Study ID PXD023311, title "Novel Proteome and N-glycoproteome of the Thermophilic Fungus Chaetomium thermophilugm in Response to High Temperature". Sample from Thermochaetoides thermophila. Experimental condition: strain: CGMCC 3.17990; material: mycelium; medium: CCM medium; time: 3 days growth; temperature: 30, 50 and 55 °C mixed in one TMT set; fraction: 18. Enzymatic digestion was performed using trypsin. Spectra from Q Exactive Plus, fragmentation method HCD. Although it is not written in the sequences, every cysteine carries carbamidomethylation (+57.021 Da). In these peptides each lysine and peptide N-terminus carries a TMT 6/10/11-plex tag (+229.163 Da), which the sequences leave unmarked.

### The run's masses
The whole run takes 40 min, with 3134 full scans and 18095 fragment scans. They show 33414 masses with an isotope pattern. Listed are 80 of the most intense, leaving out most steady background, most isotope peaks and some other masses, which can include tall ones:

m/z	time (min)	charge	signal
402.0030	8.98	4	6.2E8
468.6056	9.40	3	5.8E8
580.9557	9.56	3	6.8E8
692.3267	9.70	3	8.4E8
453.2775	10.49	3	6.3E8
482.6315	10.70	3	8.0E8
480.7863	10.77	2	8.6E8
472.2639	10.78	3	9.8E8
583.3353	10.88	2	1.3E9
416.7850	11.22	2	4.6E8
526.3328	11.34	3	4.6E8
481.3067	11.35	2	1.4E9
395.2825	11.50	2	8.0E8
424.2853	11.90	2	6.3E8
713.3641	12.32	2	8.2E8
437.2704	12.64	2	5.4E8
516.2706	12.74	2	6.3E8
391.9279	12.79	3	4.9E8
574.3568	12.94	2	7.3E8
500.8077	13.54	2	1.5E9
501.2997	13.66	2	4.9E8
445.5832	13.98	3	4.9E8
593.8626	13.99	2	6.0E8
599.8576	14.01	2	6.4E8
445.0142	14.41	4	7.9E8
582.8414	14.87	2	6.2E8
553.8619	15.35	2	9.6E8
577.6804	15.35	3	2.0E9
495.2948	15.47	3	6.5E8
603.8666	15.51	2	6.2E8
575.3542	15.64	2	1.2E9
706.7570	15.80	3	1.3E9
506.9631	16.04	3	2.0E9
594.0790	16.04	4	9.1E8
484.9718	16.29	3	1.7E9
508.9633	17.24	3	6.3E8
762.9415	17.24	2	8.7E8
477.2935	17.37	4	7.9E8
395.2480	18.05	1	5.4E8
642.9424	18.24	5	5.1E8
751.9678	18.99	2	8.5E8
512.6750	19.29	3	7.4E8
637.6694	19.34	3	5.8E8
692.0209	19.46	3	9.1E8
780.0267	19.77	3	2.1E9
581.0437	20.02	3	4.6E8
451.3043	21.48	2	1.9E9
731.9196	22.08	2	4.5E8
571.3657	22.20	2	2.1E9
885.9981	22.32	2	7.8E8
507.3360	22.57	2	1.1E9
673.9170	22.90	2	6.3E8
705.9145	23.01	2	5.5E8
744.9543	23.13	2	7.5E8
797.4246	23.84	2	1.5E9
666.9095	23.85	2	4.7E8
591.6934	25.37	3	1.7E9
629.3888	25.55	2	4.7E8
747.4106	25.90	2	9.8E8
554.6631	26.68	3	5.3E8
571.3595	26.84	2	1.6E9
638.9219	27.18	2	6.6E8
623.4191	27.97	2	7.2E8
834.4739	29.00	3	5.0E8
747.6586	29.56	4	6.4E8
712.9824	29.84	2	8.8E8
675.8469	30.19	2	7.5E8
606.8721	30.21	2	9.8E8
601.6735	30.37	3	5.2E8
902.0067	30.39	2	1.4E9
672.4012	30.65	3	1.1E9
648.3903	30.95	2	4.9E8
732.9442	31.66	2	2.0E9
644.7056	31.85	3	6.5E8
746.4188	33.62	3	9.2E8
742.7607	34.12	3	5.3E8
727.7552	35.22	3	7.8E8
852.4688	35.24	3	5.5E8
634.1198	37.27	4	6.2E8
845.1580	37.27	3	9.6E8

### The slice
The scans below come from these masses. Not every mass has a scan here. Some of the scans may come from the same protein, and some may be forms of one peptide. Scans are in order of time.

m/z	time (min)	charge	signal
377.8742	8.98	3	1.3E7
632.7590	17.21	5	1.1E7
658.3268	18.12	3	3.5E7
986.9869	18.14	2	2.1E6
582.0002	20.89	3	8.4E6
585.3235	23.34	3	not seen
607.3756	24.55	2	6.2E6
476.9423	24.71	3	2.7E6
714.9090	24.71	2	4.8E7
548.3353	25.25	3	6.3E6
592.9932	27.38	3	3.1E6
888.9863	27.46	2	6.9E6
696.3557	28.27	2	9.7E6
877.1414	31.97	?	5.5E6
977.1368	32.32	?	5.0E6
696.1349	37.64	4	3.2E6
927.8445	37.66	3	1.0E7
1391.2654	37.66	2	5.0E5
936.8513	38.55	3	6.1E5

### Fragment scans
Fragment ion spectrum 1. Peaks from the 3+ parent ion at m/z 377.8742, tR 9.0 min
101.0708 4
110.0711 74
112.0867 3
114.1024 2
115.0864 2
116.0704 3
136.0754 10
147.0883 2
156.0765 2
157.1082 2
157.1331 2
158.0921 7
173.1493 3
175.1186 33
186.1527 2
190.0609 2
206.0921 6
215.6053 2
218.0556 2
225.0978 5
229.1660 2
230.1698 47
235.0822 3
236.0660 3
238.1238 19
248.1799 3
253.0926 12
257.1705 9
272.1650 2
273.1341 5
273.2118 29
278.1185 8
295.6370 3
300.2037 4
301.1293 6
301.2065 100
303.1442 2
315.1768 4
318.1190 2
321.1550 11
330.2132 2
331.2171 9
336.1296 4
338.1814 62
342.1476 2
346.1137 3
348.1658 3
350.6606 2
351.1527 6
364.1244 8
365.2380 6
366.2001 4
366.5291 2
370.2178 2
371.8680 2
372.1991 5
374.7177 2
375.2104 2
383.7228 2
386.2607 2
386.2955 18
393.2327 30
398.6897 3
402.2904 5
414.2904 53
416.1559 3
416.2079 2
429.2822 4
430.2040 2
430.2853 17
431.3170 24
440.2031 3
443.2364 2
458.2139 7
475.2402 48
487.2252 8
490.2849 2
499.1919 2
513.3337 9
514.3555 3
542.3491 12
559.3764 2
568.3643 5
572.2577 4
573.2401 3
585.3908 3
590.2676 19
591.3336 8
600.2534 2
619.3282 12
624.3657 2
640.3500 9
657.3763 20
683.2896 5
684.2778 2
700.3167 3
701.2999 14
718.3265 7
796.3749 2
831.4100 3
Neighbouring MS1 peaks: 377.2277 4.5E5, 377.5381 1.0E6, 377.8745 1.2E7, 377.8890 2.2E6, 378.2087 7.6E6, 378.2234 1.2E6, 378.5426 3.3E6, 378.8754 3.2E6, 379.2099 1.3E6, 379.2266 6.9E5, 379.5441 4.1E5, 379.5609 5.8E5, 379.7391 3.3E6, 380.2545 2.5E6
Peak annotations: 175.1186 -> y1 +R, 338.1814 -> y2 +Y, 475.2402 -> y3 +H, 238.1238 -> y3(2+), 590.2676 -> y4 +D, 295.6370 -> y4(2+), 718.3265 -> y5 +Q, 831.4100 -> y6 +L, 416.2079 -> y6(2+), 301.2065 -> b1 +A, 414.2904 -> b2 +L, 542.3491 -> b3 +Q, 657.3763 -> b4 +D, 157.1082 -> y1-18, 158.0921 -> y1-17, 321.1550 -> y2-17, 458.2139 -> y3-17, 572.2577 -> y4-18, 573.2401 -> y4-17, 700.3167 -> y5-18, 701.2999 -> y5-17, 350.6606 -> y5-18(2+), 351.1527 -> y5-17(2+), 640.3500 -> b4-17, 273.2118 -> a1, 386.2955 -> a2, 514.3555 -> a3, 371.8680 -> p-18(3+), 372.1991 -> p-17(3+), 225.0978 -> internal-DH-28, 253.0926 -> internal-DH, 273.1341 -> internal-HY-28, 301.1293 -> internal-HY, 416.1559 -> internal-DHY, 101.0708 -> immonium Q, 110.0711 -> immonium H, 112.0867 -> immonium R-17, 136.0754 -> immonium Y, 230.1698 -> cleaved tag
ID: ALQDHYR
Estimated probability: 99%

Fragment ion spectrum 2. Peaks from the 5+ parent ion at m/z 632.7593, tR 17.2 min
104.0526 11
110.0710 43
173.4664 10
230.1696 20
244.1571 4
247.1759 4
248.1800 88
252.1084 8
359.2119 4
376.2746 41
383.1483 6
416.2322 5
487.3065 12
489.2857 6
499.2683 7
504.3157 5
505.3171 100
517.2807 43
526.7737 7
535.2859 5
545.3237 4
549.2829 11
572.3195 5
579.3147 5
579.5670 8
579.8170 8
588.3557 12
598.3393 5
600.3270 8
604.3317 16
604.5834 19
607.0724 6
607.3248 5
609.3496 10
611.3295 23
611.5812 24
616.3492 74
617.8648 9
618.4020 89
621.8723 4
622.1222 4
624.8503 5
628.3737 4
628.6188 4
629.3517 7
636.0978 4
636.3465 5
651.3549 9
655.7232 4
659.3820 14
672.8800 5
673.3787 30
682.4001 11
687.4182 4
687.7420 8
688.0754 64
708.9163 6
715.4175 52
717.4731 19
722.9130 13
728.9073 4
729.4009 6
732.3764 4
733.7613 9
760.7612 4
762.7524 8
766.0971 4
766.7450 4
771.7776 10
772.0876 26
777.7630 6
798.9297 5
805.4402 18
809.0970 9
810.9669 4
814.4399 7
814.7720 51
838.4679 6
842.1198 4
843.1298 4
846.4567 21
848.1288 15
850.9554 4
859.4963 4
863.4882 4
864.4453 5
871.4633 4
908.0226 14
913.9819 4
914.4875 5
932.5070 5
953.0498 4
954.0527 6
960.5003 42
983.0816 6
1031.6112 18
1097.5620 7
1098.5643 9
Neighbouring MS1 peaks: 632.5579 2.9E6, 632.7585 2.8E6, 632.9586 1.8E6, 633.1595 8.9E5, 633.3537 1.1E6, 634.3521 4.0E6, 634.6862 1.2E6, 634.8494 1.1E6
Peak annotations: none made
ID: unidentified

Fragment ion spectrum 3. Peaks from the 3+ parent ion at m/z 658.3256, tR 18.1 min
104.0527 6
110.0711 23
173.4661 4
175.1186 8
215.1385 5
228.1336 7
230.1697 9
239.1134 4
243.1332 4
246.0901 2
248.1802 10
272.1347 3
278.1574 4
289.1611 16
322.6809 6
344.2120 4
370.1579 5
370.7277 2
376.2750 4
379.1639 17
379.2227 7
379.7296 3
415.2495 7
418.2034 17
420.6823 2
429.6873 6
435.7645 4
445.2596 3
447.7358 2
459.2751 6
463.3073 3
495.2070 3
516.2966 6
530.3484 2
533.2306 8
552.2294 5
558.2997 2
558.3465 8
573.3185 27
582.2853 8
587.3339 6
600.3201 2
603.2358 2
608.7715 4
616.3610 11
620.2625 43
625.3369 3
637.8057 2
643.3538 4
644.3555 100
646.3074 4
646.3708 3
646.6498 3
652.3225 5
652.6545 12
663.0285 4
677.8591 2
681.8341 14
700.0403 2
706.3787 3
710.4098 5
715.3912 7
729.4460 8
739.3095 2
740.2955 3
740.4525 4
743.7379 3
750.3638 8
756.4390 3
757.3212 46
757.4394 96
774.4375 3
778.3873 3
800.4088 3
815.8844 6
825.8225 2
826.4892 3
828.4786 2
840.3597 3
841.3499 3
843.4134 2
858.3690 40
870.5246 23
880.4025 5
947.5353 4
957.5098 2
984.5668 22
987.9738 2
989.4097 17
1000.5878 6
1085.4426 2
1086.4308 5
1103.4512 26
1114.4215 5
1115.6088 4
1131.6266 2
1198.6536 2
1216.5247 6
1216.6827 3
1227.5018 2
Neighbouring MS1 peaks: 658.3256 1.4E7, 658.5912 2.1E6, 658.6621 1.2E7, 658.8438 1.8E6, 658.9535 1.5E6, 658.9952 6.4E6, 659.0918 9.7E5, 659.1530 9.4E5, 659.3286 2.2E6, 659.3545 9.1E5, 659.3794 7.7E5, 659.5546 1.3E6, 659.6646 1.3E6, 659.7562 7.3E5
Peak annotations: 175.1186 -> y1 +R, 289.1611 -> y2 +N, 418.2034 -> y3 +E, 533.2306 -> y4 +D, 620.2625 -> y5 +S, 757.3212 -> y6 +H, 379.1639 -> y6(2+), 858.3690 -> y7 +T, 429.6873 -> y7(2+), 989.4097 -> y8 +M, 495.2070 -> y8(2+), 1103.4512 -> y9 +N, 552.2294 -> y9(2+), 1216.5247 -> y10 +L, 608.7715 -> y10(2+), 344.2120 -> b1 +N, 415.2495 -> b2 +A, 516.2966 -> b3 +T, 573.3185 -> b4 +G, 644.3555 -> b5 +A, 757.4394 -> b6 +L, 870.5246 -> b7 +L, 984.5668 -> b8 +N, 1115.6088 -> b9 +M, 778.3873 -> b13(2+), 272.1347 -> y2-17, 603.2358 -> y5-17, 739.3095 -> y6-18, 740.2955 -> y6-17, 370.1579 -> y6-18(2+), 840.3597 -> y7-18, 841.3499 -> y7-17, 420.6823 -> y7-18(2+), 1085.4426 -> y9-18, 1086.4308 -> y9-17, 1198.6536 -> b10-18, 616.3610 -> a5, 729.4460 -> a6, 652.3225 -> p-18(3+), 652.6545 -> p-17(3+), 228.1336 -> internal-LN, 239.1134 -> internal-TH, 246.0901 -> internal-NM, 104.0527 -> immonium M, 110.0711 -> immonium H, 230.1697 -> cleaved tag
ID: NATGALLNMTHSDENR
Estimated probability: 99%
Likely interfering peptide: AGSIVTIEMHAQPGDRDCSK (4+), giving 376.2750 -> y1, 445.2596 -> b3, 463.3073 -> y2, 558.3465 -> b4, 1000.5878 -> b8, 1131.6266 -> b9

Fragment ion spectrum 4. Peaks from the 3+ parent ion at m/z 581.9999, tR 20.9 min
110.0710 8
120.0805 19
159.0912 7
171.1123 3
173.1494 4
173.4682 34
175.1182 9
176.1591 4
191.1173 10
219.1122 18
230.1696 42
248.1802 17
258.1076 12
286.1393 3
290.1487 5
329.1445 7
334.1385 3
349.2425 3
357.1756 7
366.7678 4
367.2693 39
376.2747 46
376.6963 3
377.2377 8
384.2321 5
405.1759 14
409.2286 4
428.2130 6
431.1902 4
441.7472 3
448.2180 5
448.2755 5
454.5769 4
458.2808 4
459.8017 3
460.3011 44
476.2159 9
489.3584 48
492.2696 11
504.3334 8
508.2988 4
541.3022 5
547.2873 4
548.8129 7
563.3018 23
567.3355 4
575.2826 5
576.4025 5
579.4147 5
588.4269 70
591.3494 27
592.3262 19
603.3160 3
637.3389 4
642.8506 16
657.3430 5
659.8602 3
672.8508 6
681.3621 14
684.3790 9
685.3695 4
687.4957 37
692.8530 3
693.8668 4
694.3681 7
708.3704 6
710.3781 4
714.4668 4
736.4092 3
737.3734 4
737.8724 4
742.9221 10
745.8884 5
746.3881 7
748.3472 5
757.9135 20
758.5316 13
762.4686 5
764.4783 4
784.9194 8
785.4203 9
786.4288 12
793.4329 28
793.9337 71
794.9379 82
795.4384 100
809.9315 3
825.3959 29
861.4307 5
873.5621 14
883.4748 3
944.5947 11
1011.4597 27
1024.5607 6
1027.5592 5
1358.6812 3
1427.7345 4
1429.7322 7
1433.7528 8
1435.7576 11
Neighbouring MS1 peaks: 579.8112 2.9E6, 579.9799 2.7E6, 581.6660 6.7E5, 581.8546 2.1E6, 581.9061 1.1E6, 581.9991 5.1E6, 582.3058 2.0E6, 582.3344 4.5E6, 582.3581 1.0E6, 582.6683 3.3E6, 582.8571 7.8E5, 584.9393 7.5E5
Peak annotations: 376.2747 -> y1 +K, 367.2693 -> y2(2+) +K, 460.3011 -> y4(2+) +AD, 591.3494 -> y6(2+) +FD, 684.3790 -> y8(2+) +AD, 377.2377 -> b1 +F, 448.2755 -> b2 +A, 563.3018 -> b3 +D, 825.3959 -> b5 +FD, 1011.4597 -> b7 +AD, 349.2425 -> a1, 334.1385 -> internal-ADF, 120.0805 -> immonium F, 230.1696 -> cleaved tag
ID: FADFDADKK
Estimated probability: 99%

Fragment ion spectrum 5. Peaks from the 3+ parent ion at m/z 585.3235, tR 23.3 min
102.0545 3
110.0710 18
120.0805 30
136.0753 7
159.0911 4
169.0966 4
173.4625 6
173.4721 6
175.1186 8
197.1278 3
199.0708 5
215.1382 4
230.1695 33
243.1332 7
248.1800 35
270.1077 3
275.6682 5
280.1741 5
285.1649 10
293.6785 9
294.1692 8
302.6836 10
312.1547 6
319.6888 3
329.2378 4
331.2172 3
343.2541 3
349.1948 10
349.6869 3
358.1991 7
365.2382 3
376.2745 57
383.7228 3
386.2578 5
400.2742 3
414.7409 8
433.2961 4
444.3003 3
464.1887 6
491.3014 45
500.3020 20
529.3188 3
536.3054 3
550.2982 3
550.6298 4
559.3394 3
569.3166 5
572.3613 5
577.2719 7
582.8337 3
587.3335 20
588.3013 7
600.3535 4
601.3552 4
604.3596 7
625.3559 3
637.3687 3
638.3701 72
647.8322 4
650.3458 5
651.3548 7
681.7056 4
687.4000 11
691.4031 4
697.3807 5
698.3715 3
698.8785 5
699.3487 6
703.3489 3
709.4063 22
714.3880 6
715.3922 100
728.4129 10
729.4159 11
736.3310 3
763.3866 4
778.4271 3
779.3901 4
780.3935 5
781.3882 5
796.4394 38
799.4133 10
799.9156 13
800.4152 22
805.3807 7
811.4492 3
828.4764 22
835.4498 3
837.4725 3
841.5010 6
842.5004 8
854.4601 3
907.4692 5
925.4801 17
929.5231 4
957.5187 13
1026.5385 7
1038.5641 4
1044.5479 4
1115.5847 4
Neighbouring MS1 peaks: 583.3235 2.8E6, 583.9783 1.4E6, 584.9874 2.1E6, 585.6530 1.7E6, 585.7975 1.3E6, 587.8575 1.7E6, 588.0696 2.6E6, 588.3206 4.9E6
Peak annotations: 376.2745 -> y1 +K, 491.3014 -> y2 +D, 638.3701 -> y3 +F, 319.6888 -> y3(2+), 709.4063 -> y4 +A, 796.4394 -> y5 +S, 925.4801 -> y6 +E, 1038.5641 -> y7 +L, 329.2378 -> b1 +V, 386.2578 -> b2 +G, 500.3020 -> b3 +N, 587.3335 -> b4 +S, 715.3922 -> b5 +Q, 828.4764 -> b6 +L, 957.5187 -> b7 +E, 1044.5479 -> b8 +S, 1115.5847 -> b9 +A, 778.4271 -> y5-18, 907.4692 -> y6-18, 697.3807 -> b5-18, 698.3715 -> b5-17, 811.4492 -> b6-17, 1026.5385 -> b8-18, 559.3394 -> a4, 687.4000 -> a5, 929.5231 -> a7, 215.1382 -> internal-LE-28, 243.1332 -> internal-LE, 102.0545 -> immonium E, 120.0805 -> immonium F, 230.1695 -> cleaved tag
ID: VGNSQLESAFDK via the M+1 peak
Estimated probability: 99%

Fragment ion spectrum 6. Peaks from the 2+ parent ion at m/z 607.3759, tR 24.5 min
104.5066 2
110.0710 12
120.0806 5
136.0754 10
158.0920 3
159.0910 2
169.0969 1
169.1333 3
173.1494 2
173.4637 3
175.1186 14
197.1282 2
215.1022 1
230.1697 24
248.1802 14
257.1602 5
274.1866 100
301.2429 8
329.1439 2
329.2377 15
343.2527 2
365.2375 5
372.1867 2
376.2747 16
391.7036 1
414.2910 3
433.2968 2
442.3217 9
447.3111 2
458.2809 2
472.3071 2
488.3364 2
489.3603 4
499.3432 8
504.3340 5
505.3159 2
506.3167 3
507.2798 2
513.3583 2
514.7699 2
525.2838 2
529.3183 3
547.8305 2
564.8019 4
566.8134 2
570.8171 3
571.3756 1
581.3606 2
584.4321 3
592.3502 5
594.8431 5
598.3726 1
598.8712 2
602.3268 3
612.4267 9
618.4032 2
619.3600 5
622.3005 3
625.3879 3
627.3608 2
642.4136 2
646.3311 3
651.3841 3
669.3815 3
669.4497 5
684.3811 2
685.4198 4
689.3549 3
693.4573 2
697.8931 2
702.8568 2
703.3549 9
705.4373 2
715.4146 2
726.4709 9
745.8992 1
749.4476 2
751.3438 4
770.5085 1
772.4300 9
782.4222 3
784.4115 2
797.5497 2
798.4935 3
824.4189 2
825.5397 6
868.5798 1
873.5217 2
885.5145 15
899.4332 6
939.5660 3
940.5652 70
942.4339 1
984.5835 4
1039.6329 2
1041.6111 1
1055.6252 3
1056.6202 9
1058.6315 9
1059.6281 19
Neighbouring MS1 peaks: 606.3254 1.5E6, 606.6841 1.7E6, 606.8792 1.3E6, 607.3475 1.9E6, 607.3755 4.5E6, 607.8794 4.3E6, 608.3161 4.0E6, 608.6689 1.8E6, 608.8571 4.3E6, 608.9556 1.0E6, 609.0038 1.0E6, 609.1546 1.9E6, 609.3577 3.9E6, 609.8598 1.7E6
Peak annotations: 175.1186 -> y1 +R, 274.1866 -> y2 +V, 602.3268 -> y6, 715.4146 -> y7 +L, 772.4300 -> y8 +G, 885.5145 -> y9 +L, 329.2377 -> b1 +V, 442.3217 -> b2 +L, 499.3432 -> b3 +G, 612.4267 -> b4 +L, 669.4497 -> b5 +G, 726.4709 -> b6 +G, 825.5397 -> b7 +V, 940.5652 -> b8 +D, 1039.6329 -> b9 +V, 158.0920 -> y1-17, 257.1602 -> y2-17, 372.1867 -> y3-17, 301.2429 -> a1, 584.4321 -> a4, 598.3726 -> p-18(2+), 215.1022 -> internal-VD, 329.1439 -> internal-GGVD, 230.1697 -> cleaved tag, 598.8712 -> p-18(2+)+i
ID: VLGLGGVDVR
Estimated probability: 99%

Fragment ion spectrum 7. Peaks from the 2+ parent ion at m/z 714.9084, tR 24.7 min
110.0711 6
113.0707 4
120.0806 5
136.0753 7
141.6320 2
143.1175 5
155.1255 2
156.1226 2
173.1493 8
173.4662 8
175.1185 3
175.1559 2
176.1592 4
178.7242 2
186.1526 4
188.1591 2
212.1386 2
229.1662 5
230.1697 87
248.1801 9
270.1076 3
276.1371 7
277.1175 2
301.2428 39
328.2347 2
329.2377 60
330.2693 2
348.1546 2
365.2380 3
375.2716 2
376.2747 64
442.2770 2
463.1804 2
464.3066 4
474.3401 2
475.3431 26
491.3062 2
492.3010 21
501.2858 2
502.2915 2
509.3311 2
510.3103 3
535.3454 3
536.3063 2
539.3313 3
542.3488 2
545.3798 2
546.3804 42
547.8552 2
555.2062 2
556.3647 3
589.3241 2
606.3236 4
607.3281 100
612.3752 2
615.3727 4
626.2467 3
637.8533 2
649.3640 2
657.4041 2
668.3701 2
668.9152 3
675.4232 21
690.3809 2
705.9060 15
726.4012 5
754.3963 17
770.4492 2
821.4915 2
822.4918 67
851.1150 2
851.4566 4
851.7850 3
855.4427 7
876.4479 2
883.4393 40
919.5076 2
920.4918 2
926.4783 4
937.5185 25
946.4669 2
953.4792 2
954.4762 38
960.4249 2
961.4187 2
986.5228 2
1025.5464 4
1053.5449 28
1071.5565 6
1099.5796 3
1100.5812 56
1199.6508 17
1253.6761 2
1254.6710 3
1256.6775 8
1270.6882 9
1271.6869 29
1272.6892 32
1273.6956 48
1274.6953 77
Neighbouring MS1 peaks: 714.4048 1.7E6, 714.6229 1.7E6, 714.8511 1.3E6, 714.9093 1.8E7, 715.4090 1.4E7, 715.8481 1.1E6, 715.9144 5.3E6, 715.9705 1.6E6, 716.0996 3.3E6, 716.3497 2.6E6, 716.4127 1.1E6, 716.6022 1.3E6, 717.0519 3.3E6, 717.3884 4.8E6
Peak annotations: 376.2747 -> y1 +K, 475.3431 -> y2 +V, 546.3804 -> y3 +A, 675.4232 -> y4 +E, 822.4918 -> y5 +F, 937.5185 -> y6 +D, 1100.5812 -> y7 +Y, 329.2377 -> b1 +V, 492.3010 -> b2 +Y, 607.3281 -> b3 +D, 754.3963 -> b4 +F, 883.4393 -> b5 +E, 954.4762 -> b6 +A, 1053.5449 -> b7 +V, 919.5076 -> y6-18, 920.4918 -> y6-17, 301.2428 -> a1, 464.3066 -> a2, 726.4012 -> a4, 855.4427 -> a5, 926.4783 -> a6, 1025.5464 -> a7, 705.9060 -> p-18(2+), 277.1175 -> internal-FE, 348.1546 -> internal-FEA, 463.1804 -> internal-DFEA, 555.2062 -> internal-YDFE, 120.0806 -> immonium F, 136.0753 -> immonium Y, 230.1697 -> cleaved tag
ID: VYDFEAVK
Estimated probability: 99%

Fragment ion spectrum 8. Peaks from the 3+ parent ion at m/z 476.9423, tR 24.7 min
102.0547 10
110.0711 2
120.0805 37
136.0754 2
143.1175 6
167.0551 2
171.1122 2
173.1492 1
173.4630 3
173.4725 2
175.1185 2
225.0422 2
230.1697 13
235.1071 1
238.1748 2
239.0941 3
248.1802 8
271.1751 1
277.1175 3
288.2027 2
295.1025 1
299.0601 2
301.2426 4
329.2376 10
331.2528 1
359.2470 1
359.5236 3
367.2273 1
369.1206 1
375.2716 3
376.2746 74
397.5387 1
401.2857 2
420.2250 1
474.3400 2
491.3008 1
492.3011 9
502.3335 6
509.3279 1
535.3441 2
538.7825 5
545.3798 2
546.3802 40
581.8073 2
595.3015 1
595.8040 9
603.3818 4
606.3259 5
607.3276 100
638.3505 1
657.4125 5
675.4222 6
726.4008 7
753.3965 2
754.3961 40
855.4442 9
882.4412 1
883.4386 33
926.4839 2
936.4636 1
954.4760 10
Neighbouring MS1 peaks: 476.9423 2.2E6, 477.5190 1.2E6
Same neutral mass as scan 7, at another charge and at about the same time. Recurring here: that scan's b2, b3, b4, b5, b6, y1, y3 and y4.
Peak annotations: 376.2746 -> y1 +K, 238.1748 -> y2(2+) +V, 546.3802 -> y3 +A, 675.4222 -> y4 +E, 329.2376 -> b1 +V, 492.3011 -> b2 +Y, 607.3276 -> b3 +D, 754.3961 -> b4 +F, 883.4386 -> b5 +E, 954.4760 -> b6 +A, 359.2470 -> y1-17, 657.4125 -> y4-18, 936.4636 -> b6-18, 301.2426 -> a1, 726.4008 -> a4, 855.4442 -> a5, 926.4839 -> a6, 143.1175 -> internal-AV-28, 171.1122 -> internal-AV, 277.1175 -> internal-FE, 102.0547 -> immonium E, 120.0805 -> immonium F, 136.0754 -> immonium Y, 230.1697 -> cleaved tag
ID: VYDFEAVK
Estimated probability: 99%

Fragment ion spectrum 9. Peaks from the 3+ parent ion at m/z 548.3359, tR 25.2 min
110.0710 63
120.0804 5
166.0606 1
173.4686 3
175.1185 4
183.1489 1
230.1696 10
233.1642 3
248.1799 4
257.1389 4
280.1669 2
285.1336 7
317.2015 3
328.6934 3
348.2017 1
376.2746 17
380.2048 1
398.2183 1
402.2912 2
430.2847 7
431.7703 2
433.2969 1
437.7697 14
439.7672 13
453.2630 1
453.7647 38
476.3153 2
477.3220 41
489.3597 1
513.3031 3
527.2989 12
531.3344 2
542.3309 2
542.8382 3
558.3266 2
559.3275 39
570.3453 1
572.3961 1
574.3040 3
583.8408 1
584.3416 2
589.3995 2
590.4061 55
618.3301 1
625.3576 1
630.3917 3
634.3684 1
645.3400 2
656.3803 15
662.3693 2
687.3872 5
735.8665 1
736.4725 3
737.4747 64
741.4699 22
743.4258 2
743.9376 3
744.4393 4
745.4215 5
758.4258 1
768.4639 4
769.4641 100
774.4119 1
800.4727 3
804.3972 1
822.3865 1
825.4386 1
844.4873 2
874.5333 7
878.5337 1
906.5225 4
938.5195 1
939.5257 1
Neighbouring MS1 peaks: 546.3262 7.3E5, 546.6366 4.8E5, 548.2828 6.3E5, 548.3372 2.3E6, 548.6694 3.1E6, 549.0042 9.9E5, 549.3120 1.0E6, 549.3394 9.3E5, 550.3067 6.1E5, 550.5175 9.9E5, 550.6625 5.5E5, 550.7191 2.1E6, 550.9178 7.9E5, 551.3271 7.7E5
Peak annotations: 376.2746 -> y1 +K, 477.3220 -> y2 +T, 590.4061 -> y3 +I, 737.4747 -> y4 +F, 874.5333 -> y5 +H, 437.7697 -> y5(2+), 542.8382 -> y7(2+) +PL, 317.2015 -> b1 +S, 430.2847 -> b2 +I, 559.3275 -> b3 +E, 656.3803 -> b4 +P, 769.4641 -> b5 +L, 906.5225 -> b6 +H, 453.7647 -> b6(2+), 527.2989 -> b7(2+) +F, 583.8408 -> b8(2+) +I, 634.3684 -> b9(2+) +T, 572.3961 -> y3-18, 625.3576 -> b9-18(2+), 402.2912 -> a2, 531.3344 -> a3, 741.4699 -> a5, 878.5337 -> a6, 542.3309 -> p-18(3+), 257.1389 -> internal-HF-28, 285.1336 -> internal-HF, 348.2017 -> internal-PLH, 398.2183 -> internal-LHF, 110.0710 -> immonium H, 120.0804 -> immonium F, 230.1696 -> cleaved tag, 584.3416 -> b8(2+)+i
ID: SIEPLHFITK
Estimated probability: 99%

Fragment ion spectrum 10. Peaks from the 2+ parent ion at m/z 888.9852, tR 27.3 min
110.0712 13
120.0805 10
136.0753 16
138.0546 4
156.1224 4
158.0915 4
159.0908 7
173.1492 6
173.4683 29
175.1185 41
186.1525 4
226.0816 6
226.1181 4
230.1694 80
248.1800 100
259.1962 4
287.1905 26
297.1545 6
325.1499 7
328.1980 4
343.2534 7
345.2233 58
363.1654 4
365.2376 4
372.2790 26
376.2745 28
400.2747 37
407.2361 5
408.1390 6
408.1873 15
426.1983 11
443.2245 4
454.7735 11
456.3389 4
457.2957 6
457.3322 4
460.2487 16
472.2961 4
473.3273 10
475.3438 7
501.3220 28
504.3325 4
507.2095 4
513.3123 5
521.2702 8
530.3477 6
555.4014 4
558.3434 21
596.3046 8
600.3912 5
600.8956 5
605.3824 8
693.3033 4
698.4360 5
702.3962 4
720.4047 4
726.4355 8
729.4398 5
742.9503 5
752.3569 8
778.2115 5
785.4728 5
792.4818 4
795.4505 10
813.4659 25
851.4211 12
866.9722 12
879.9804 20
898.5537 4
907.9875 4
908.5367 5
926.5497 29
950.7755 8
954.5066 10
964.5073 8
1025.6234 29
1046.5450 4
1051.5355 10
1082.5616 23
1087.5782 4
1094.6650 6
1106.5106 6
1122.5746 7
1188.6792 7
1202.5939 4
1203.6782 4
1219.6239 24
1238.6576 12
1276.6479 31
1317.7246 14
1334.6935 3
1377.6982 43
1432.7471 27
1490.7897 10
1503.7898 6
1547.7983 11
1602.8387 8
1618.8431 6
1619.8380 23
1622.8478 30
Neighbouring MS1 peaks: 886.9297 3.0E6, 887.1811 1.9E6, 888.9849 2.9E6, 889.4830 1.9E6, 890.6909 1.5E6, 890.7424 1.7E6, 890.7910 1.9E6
Peak annotations: 175.1185 -> y1 +R, 345.2233 -> y3 +AV, 460.2487 -> y4 +D, 752.3569 -> y6 +YE, 851.4211 -> y7 +V, 964.5073 -> y8 +I, 1051.5355 -> y9 +S, 1122.5746 -> y10 +A, 1219.6239 -> y11 +P, 1276.6479 -> y12 +G, 1377.6982 -> y13 +T, 1490.7897 -> y14 +I, 287.1905 -> b1 +G, 400.2747 -> b2 +I, 501.3220 -> b3 +T, 558.3434 -> b4 +G, 726.4355 -> b6 +PA, 813.4659 -> b7 +S, 926.5497 -> b8 +I, 1025.6234 -> b9 +V, 1188.6792 -> b10 +Y, 1317.7246 -> b11 +E, 1432.7471 -> b12 +D, 1503.7898 -> b13 +A, 1602.8387 -> b14 +V, 158.0915 -> y1-17, 328.1980 -> y3-17, 443.2245 -> y4-17, 1202.5939 -> y11-17, 795.4505 -> b7-18, 908.5367 -> b8-18, 259.1962 -> a1, 372.2790 -> a2, 473.3273 -> a3, 530.3477 -> a4, 698.4360 -> a6, 785.4728 -> a7, 898.5537 -> a8, 879.9804 -> p-18(2+), 226.1181 -> internal-GPA, 408.1390 -> internal-YED, 507.2095 -> internal-VYED, 136.0753 -> immonium Y, 230.1694 -> cleaved tag
ID: GITGPASIVYEDAVR
Estimated probability: 99%

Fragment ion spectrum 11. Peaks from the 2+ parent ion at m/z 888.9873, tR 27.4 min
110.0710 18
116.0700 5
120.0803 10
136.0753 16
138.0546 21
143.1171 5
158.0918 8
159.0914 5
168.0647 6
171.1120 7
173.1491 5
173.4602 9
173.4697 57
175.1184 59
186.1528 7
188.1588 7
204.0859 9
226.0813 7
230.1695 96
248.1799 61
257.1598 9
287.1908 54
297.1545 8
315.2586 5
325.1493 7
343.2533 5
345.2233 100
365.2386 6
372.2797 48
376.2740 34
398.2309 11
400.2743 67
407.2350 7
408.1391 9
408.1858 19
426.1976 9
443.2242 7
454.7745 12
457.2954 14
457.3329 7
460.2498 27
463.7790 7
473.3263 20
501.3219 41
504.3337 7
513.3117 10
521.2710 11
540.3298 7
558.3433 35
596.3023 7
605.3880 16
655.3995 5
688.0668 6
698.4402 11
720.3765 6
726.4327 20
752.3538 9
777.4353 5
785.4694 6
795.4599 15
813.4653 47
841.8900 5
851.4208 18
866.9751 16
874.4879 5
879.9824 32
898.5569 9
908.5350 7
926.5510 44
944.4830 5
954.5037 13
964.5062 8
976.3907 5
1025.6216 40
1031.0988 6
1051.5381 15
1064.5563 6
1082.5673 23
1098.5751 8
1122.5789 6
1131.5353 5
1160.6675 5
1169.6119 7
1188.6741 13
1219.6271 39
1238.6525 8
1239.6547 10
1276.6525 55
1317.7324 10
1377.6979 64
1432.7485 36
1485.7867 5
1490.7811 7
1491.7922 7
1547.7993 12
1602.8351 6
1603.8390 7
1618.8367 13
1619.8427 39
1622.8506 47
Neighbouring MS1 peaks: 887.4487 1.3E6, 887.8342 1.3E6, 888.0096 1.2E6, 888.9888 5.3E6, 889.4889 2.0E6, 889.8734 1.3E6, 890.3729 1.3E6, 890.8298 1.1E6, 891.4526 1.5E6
The same precursor as scan 10 and at about the same time. Shared peaks include scan 10's y7, y8, y9, y10, y11, y12, y13 and y14.
Peak annotations: 175.1184 -> y1 +R, 345.2233 -> y3 +AV, 460.2498 -> y4 +D, 752.3538 -> y6 +YE, 851.4208 -> y7 +V, 964.5062 -> y8 +I, 1051.5381 -> y9 +S, 1122.5789 -> y10 +A, 1219.6271 -> y11 +P, 1276.6525 -> y12 +G, 1377.6979 -> y13 +T, 1490.7811 -> y14 +I, 287.1908 -> b1 +G, 400.2743 -> b2 +I, 501.3219 -> b3 +T, 558.3433 -> b4 +G, 655.3995 -> b5 +P, 726.4327 -> b6 +A, 813.4653 -> b7 +S, 926.5510 -> b8 +I, 1025.6216 -> b9 +V, 1188.6741 -> b10 +Y, 1317.7324 -> b11 +E, 1432.7485 -> b12 +D, 158.0918 -> y1-17, 257.1598 -> y2-17, 443.2242 -> y4-17, 540.3298 -> b4-18, 795.4599 -> b7-18, 908.5350 -> b8-18, 1485.7867 -> b13-18, 372.2797 -> a2, 473.3263 -> a3, 698.4402 -> a6, 785.4694 -> a7, 898.5569 -> a8, 879.9824 -> p-18(2+), 143.1171 -> internal-AV-28, 171.1120 -> internal-AV, 408.1391 -> internal-YED, 136.0753 -> immonium Y, 230.1695 -> cleaved tag, 1491.7922 -> y14+i
ID: GITGPASIVYEDAVR
Estimated probability: 99%

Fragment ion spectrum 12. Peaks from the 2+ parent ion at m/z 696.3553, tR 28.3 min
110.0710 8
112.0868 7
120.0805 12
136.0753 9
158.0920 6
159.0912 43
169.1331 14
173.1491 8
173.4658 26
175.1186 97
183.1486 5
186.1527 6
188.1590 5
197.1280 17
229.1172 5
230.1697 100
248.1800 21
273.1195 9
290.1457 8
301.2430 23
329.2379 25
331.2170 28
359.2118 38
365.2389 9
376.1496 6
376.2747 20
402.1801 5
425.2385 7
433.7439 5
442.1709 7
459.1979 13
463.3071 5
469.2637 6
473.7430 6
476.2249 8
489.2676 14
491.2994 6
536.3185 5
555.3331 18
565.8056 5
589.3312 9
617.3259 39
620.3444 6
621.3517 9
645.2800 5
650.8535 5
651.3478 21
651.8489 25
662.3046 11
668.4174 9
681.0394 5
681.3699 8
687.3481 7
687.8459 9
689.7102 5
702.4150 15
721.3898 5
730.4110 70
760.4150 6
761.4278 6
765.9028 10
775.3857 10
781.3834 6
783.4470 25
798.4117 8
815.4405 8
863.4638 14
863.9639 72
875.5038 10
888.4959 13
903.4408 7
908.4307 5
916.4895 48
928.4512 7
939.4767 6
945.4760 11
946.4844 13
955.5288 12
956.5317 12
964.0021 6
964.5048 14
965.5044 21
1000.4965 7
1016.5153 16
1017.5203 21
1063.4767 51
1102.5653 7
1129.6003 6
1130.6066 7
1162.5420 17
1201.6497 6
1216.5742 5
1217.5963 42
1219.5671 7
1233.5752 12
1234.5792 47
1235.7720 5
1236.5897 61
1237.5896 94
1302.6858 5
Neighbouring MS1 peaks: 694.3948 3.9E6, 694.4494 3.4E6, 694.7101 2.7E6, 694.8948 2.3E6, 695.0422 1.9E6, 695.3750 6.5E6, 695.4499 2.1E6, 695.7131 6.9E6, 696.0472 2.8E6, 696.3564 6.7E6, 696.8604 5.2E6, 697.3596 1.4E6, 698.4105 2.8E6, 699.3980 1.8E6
Peak annotations: 175.1186 -> y1 +R, 290.1457 -> y2 +D, 476.2249 -> y3 +W, 662.3046 -> y4 +W, 775.3857 -> y5 +L, 903.4408 -> y6 +Q, 1063.4767 -> y7 +C, 329.2379 -> b1 +V, 489.2676 -> b2 +C, 617.3259 -> b3 +Q, 730.4110 -> b4 +L, 916.4895 -> b5 +W, 1102.5653 -> b6 +W, 1217.5963 -> b7 +D, 158.0920 -> y1-17, 273.1195 -> y2-17, 459.1979 -> y3-17, 645.2800 -> y4-17, 301.2430 -> a1, 589.3312 -> a3, 702.4150 -> a4, 888.4959 -> a5, 687.3481 -> p-18(2+), 687.8459 -> p-17(2+), 402.1801 -> internal-CQL, 112.0868 -> immonium R-17, 159.0912 -> immonium W, 230.1697 -> cleaved tag
ID: VCQLWWDR
Estimated probability: 99%

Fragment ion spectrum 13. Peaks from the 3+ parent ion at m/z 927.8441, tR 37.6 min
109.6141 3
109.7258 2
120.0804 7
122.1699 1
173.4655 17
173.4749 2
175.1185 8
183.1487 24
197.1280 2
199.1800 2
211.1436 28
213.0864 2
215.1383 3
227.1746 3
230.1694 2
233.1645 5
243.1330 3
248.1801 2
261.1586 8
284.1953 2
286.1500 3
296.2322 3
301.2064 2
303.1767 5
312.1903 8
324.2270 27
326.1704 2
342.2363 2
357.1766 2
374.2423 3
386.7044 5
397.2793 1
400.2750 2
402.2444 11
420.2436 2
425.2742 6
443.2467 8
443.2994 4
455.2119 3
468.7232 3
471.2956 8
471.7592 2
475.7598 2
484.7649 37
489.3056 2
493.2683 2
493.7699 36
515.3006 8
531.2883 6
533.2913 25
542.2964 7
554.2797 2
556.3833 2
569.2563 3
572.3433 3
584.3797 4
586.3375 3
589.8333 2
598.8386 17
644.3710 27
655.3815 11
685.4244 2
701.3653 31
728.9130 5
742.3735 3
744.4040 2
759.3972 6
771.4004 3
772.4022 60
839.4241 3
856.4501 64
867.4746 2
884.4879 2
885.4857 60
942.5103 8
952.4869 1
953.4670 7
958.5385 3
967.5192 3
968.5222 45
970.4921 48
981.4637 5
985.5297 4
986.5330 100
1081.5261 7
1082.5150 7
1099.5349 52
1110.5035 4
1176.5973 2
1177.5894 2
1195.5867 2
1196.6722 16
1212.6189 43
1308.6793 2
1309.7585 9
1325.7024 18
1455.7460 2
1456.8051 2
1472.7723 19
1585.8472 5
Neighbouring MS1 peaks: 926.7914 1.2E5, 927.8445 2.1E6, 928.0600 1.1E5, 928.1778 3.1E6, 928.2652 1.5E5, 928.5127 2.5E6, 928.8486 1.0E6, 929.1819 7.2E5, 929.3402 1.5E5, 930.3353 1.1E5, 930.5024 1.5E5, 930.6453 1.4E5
Peak annotations: 175.1185 -> y1 +R, 303.1767 -> y2 +Q, 402.2444 -> y3 +V, 531.2883 -> y4 +E, 644.3710 -> y5 +L, 759.3972 -> y6 +D, 856.4501 -> y7 +P, 970.4921 -> y8 +N, 1099.5349 -> y9 +E, 1212.6189 -> y10 +L, 1325.7024 -> y11 +L, 1472.7723 -> y12 +F, 1585.8472 -> y13 +L, 301.2064 -> b1 +A, 400.2750 -> b2 +V, 515.3006 -> b3 +D, 586.3375 -> b4 +A, 701.3653 -> b5 +D, 772.4022 -> b6 +A, 885.4857 -> b7 +I, 986.5330 -> b8 +T, 1196.6722 -> b10 +PI, 1309.7585 -> b11 +L, 286.1500 -> y2-17, 742.3735 -> y6-17, 839.4241 -> y7-17, 952.4869 -> y8-18, 953.4670 -> y8-17, 1081.5261 -> y9-18, 1082.5150 -> y9-17, 1195.5867 -> y10-17, 1308.6793 -> y11-17, 1455.7460 -> y12-17, 867.4746 -> b7-18, 968.5222 -> b8-18, 744.4040 -> a6, 958.5385 -> a8, 183.1487 -> internal-PI-28, 197.1280 -> internal-IT-18, 199.1800 -> internal-IL-28, 211.1436 -> internal-PI, 213.0864 -> internal-PD, 215.1383 -> internal-IT, 227.1746 -> internal-IL, 233.1645 -> internal-LF-28, 243.1330 -> internal-LE, 261.1586 -> internal-LF, 312.1903 -> internal-ITP, 324.2270 -> internal-PIL, 326.1704 -> internal-PDL, 357.1766 -> internal-LEN, 374.2423 -> internal-ILF, 425.2742 -> internal-ITPI, 455.2119 -> internal-PDLE, 471.2956 -> internal-PILF, 554.2797 -> internal-PDLEV, 584.3797 -> internal-PILFL, 120.0804 -> immonium F, 230.1694 -> cleaved tag
ID: AVDADAITPILFLLENPDLEVQR
Estimated probability: 99%

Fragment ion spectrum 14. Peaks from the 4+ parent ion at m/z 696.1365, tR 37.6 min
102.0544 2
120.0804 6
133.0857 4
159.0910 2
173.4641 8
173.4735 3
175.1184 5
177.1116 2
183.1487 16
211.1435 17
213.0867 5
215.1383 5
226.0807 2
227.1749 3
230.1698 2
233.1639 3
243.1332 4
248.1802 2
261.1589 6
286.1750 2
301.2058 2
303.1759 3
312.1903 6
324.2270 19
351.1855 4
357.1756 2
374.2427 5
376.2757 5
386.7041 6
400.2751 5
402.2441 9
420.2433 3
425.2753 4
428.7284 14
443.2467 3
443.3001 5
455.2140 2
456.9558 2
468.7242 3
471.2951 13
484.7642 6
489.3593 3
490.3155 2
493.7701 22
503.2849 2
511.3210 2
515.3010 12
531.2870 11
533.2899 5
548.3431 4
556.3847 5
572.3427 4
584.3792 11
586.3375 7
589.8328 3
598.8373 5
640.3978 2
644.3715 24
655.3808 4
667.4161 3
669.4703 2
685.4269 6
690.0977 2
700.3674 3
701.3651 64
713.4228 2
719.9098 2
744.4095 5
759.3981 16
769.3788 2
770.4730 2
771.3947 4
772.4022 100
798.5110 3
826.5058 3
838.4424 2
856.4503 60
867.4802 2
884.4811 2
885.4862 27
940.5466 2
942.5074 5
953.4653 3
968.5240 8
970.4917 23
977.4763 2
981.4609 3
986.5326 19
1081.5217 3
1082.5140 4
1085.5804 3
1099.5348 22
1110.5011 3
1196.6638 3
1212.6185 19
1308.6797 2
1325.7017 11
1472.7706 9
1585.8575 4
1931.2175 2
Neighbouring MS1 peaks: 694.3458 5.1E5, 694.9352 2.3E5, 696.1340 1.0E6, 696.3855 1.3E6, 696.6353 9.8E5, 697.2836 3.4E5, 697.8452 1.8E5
Same neutral mass as scan 13, in a different charge state and at about the same time. Shared peaks include that scan's y6, y7, y8, y9, y10, y11, y12 and y13.
Peak annotations: 175.1184 -> y1 +R, 303.1759 -> y2 +Q, 402.2441 -> y3 +V, 531.2870 -> y4 +E, 644.3715 -> y5 +L, 759.3981 -> y6 +D, 856.4503 -> y7 +P, 428.7284 -> y7(2+), 970.4917 -> y8 +N, 1099.5348 -> y9 +E, 1212.6185 -> y10 +L, 1325.7017 -> y11 +L, 1472.7706 -> y12 +F, 1585.8575 -> y13 +L, 301.2058 -> b1 +A, 400.2751 -> b2 +V, 515.3010 -> b3 +D, 586.3375 -> b4 +A, 701.3651 -> b5 +D, 772.4022 -> b6 +A, 885.4862 -> b7 +I, 986.5326 -> b8 +T, 1196.6638 -> b10 +PI, 838.4424 -> y7-18, 953.4653 -> y8-17, 1081.5217 -> y9-18, 1082.5140 -> y9-17, 1308.6797 -> y11-17, 867.4802 -> b7-18, 968.5240 -> b8-18, 744.4095 -> a6, 183.1487 -> internal-PI-28, 211.1435 -> internal-PI, 213.0867 -> internal-PD, 215.1383 -> internal-IT, 227.1749 -> internal-IL, 233.1639 -> internal-LF-28, 243.1332 -> internal-LE, 261.1589 -> internal-LF, 286.1750 -> internal-AIT, 312.1903 -> internal-ITP, 324.2270 -> internal-PIL, 357.1756 -> internal-LEN, 374.2427 -> internal-ILF, 425.2753 -> internal-ITPI, 455.2140 -> internal-PDLE, 471.2951 -> internal-PILF, 503.2849 -> internal-FLLE, 584.3792 -> internal-PILFL, 102.0544 -> immonium E, 120.0804 -> immonium F, 230.1698 -> cleaved tag
ID: AVDADAITPILFLLENPDLEVQR
Estimated probability: 99%

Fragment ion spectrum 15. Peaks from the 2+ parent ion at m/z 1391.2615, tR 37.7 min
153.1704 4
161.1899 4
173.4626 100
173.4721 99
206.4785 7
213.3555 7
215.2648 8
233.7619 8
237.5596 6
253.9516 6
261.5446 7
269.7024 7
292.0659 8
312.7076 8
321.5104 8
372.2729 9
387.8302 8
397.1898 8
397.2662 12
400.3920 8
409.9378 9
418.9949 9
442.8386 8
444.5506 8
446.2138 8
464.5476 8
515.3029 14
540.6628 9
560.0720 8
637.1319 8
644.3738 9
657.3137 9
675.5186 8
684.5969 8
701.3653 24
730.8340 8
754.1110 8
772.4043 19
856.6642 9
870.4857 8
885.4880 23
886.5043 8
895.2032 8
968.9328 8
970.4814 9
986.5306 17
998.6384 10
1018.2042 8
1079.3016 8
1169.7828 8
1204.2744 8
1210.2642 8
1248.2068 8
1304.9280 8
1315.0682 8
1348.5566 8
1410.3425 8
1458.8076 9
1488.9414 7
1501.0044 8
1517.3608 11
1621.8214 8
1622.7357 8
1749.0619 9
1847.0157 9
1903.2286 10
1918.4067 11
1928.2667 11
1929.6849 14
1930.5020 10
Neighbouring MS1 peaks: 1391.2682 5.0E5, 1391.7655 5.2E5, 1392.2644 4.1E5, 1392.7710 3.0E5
The same neutral mass as scan 13, in a different charge state and at about the same time. Recurring here: that scan's b3, b5, b6, b7, b8 and y5.
Peak annotations: 644.3738 -> y5, 515.3029 -> b3 +AVD, 701.3653 -> b5 +AD, 772.4043 -> b6 +A, 885.4880 -> b7 +I, 986.5306 -> b8 +T
ID: AVDADAITPILFLLENPDLEVQR
Estimated probability: 90%

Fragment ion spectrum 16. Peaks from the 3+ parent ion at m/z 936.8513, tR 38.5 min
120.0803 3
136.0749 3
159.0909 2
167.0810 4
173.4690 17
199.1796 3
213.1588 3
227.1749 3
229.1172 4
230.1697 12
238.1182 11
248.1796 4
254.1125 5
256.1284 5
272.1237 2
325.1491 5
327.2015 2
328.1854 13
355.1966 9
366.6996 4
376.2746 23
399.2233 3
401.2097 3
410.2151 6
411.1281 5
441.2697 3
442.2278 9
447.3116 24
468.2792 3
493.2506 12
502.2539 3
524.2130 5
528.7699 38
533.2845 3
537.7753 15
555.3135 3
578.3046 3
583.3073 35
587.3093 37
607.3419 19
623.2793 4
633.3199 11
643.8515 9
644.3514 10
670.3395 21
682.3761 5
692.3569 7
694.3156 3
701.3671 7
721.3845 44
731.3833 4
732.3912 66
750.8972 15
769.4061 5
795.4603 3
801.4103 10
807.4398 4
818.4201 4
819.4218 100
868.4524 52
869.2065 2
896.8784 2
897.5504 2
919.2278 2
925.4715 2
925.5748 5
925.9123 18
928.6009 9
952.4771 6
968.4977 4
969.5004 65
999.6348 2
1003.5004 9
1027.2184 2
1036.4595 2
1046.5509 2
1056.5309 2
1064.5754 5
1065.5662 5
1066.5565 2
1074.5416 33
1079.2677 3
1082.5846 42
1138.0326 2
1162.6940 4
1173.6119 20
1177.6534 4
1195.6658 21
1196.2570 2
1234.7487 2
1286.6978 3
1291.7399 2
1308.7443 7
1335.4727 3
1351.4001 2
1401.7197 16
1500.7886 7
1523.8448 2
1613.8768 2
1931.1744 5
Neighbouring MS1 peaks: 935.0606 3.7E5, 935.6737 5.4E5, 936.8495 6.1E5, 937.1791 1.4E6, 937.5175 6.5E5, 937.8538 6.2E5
Peak annotations: 376.2746 -> y1 +K, 447.3116 -> y2 +A, 607.3419 -> y3 +C, 721.3845 -> y4 +N, 868.4524 -> y5 +F, 969.5004 -> y6 +T, 1082.5846 -> y7 +L, 1195.6658 -> y8 +I, 1308.7443 -> y9 +L, 633.3199 -> b4, 732.3912 -> b5 +V, 819.4218 -> b6 +S, 1003.5004 -> b8 +PS, 1074.5416 -> b9 +A, 1173.6119 -> b10 +V, 1286.6978 -> b11 +L, 1401.7197 -> b12 +D, 1500.7886 -> b13 +V, 1613.8768 -> b14 +L, 952.4771 -> y6-17, 1064.5754 -> y7-18, 1065.5662 -> y7-17, 533.2845 -> y7-17(2+), 1177.6534 -> y8-18, 801.4103 -> b6-18, 1056.5309 -> b9-18, 1046.5509 -> a9, 199.1796 -> internal-LI-28, 213.1588 -> internal-VL, 227.1749 -> internal-LI, 229.1172 -> internal-LD, 238.1182 -> internal-PSA-18, 254.1125 -> internal-SPS-18, 256.1284 -> internal-PSA, 272.1237 -> internal-SPS, 328.1854 -> internal-VLD, 355.1966 -> internal-PSAV, 399.2233 -> internal-AVLD, 441.2697 -> internal-LDVL, 468.2792 -> internal-PSAVL, 583.3073 -> internal-PSAVLD, 120.0803 -> immonium F, 230.1697 -> cleaved tag
ID: SANMVSPSAVLDVLILTFNCAK
Estimated probability: 99%

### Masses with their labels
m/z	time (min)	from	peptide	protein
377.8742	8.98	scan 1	ALQDHYR	Annexin (G0SAF7)
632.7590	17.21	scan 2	unknown	-
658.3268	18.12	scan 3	NATGALLNMTHSDENR	Vacuolar protein 8 (G0S7V6)
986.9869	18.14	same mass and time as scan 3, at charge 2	NATGALLNMTHSDENR	Vacuolar protein 8 (G0S7V6)
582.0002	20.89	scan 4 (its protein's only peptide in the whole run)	FADFDADKK	Exosome complex exonuclease rrp6-like protein (G0S289) (rests on one peptide)
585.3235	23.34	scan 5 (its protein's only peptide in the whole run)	VGNSQLESAFDK via the M+1 peak	Exocyst complex protein EXO70 (G0S641) (rests on one peptide)
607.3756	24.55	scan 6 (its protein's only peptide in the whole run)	VLGLGGVDVR	2,4-dienoyl-CoA reductase [(3E)-enoyl-CoA-producing] (G0S3T0) (rests on one peptide)
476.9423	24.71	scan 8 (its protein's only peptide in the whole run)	VYDFEAVK	Thiosulfate sulfurtransferase-like protein (G0S8G2) (rests on one peptide)
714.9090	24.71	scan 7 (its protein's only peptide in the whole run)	VYDFEAVK	Thiosulfate sulfurtransferase-like protein (G0S8G2) (rests on one peptide)
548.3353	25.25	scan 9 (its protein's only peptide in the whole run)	SIEPLHFITK	Exocyst complex protein EXO70 (G0S641) (rests on one peptide)
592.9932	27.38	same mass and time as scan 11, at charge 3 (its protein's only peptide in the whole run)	GITGPASIVYEDAVR	Uncharacterized protein (G0S1T6) (rests on one peptide)
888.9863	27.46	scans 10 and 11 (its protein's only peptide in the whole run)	GITGPASIVYEDAVR	Uncharacterized protein (G0S1T6) (rests on one peptide)
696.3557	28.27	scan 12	VCQLWWDR	Annexin (G0SAF7)
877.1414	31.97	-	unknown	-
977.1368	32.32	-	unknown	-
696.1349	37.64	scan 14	AVDADAITPILFLLENPDLEVQR	Vacuolar protein 8 (G0S7V6)
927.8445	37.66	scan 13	AVDADAITPILFLLENPDLEVQR	Vacuolar protein 8 (G0S7V6)
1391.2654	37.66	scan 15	AVDADAITPILFLLENPDLEVQR	Vacuolar protein 8 (G0S7V6)
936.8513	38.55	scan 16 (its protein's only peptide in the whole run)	SANMVSPSAVLDVLILTFNCAK	Inositol or phosphatidylinositol phosphatase-like protein (G0RZX1) (rests on one peptide)

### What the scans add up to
- Scans 1 and 12: 2 peptides of Annexin (CTHT_0042110, G0SAF7, Chaetomium thermophilum). These scans cover residues 421-427 and 487-494 of its 533 residues.
- Scans 3, 13, 14 and 15: 2 peptides of Vacuolar protein 8 (CTHT_0028960, G0S7V6, Chaetomium thermophilum). These scans cover residues 83-105 and 188-203 of its 554 residues.
- Scans 5 and 9: 2 peptides of Exocyst complex protein EXO70 (CTHT_0034090, G0S641, Chaetomium thermophilum). These scans cover residues 143-154 and 163-172 of its 648 residues.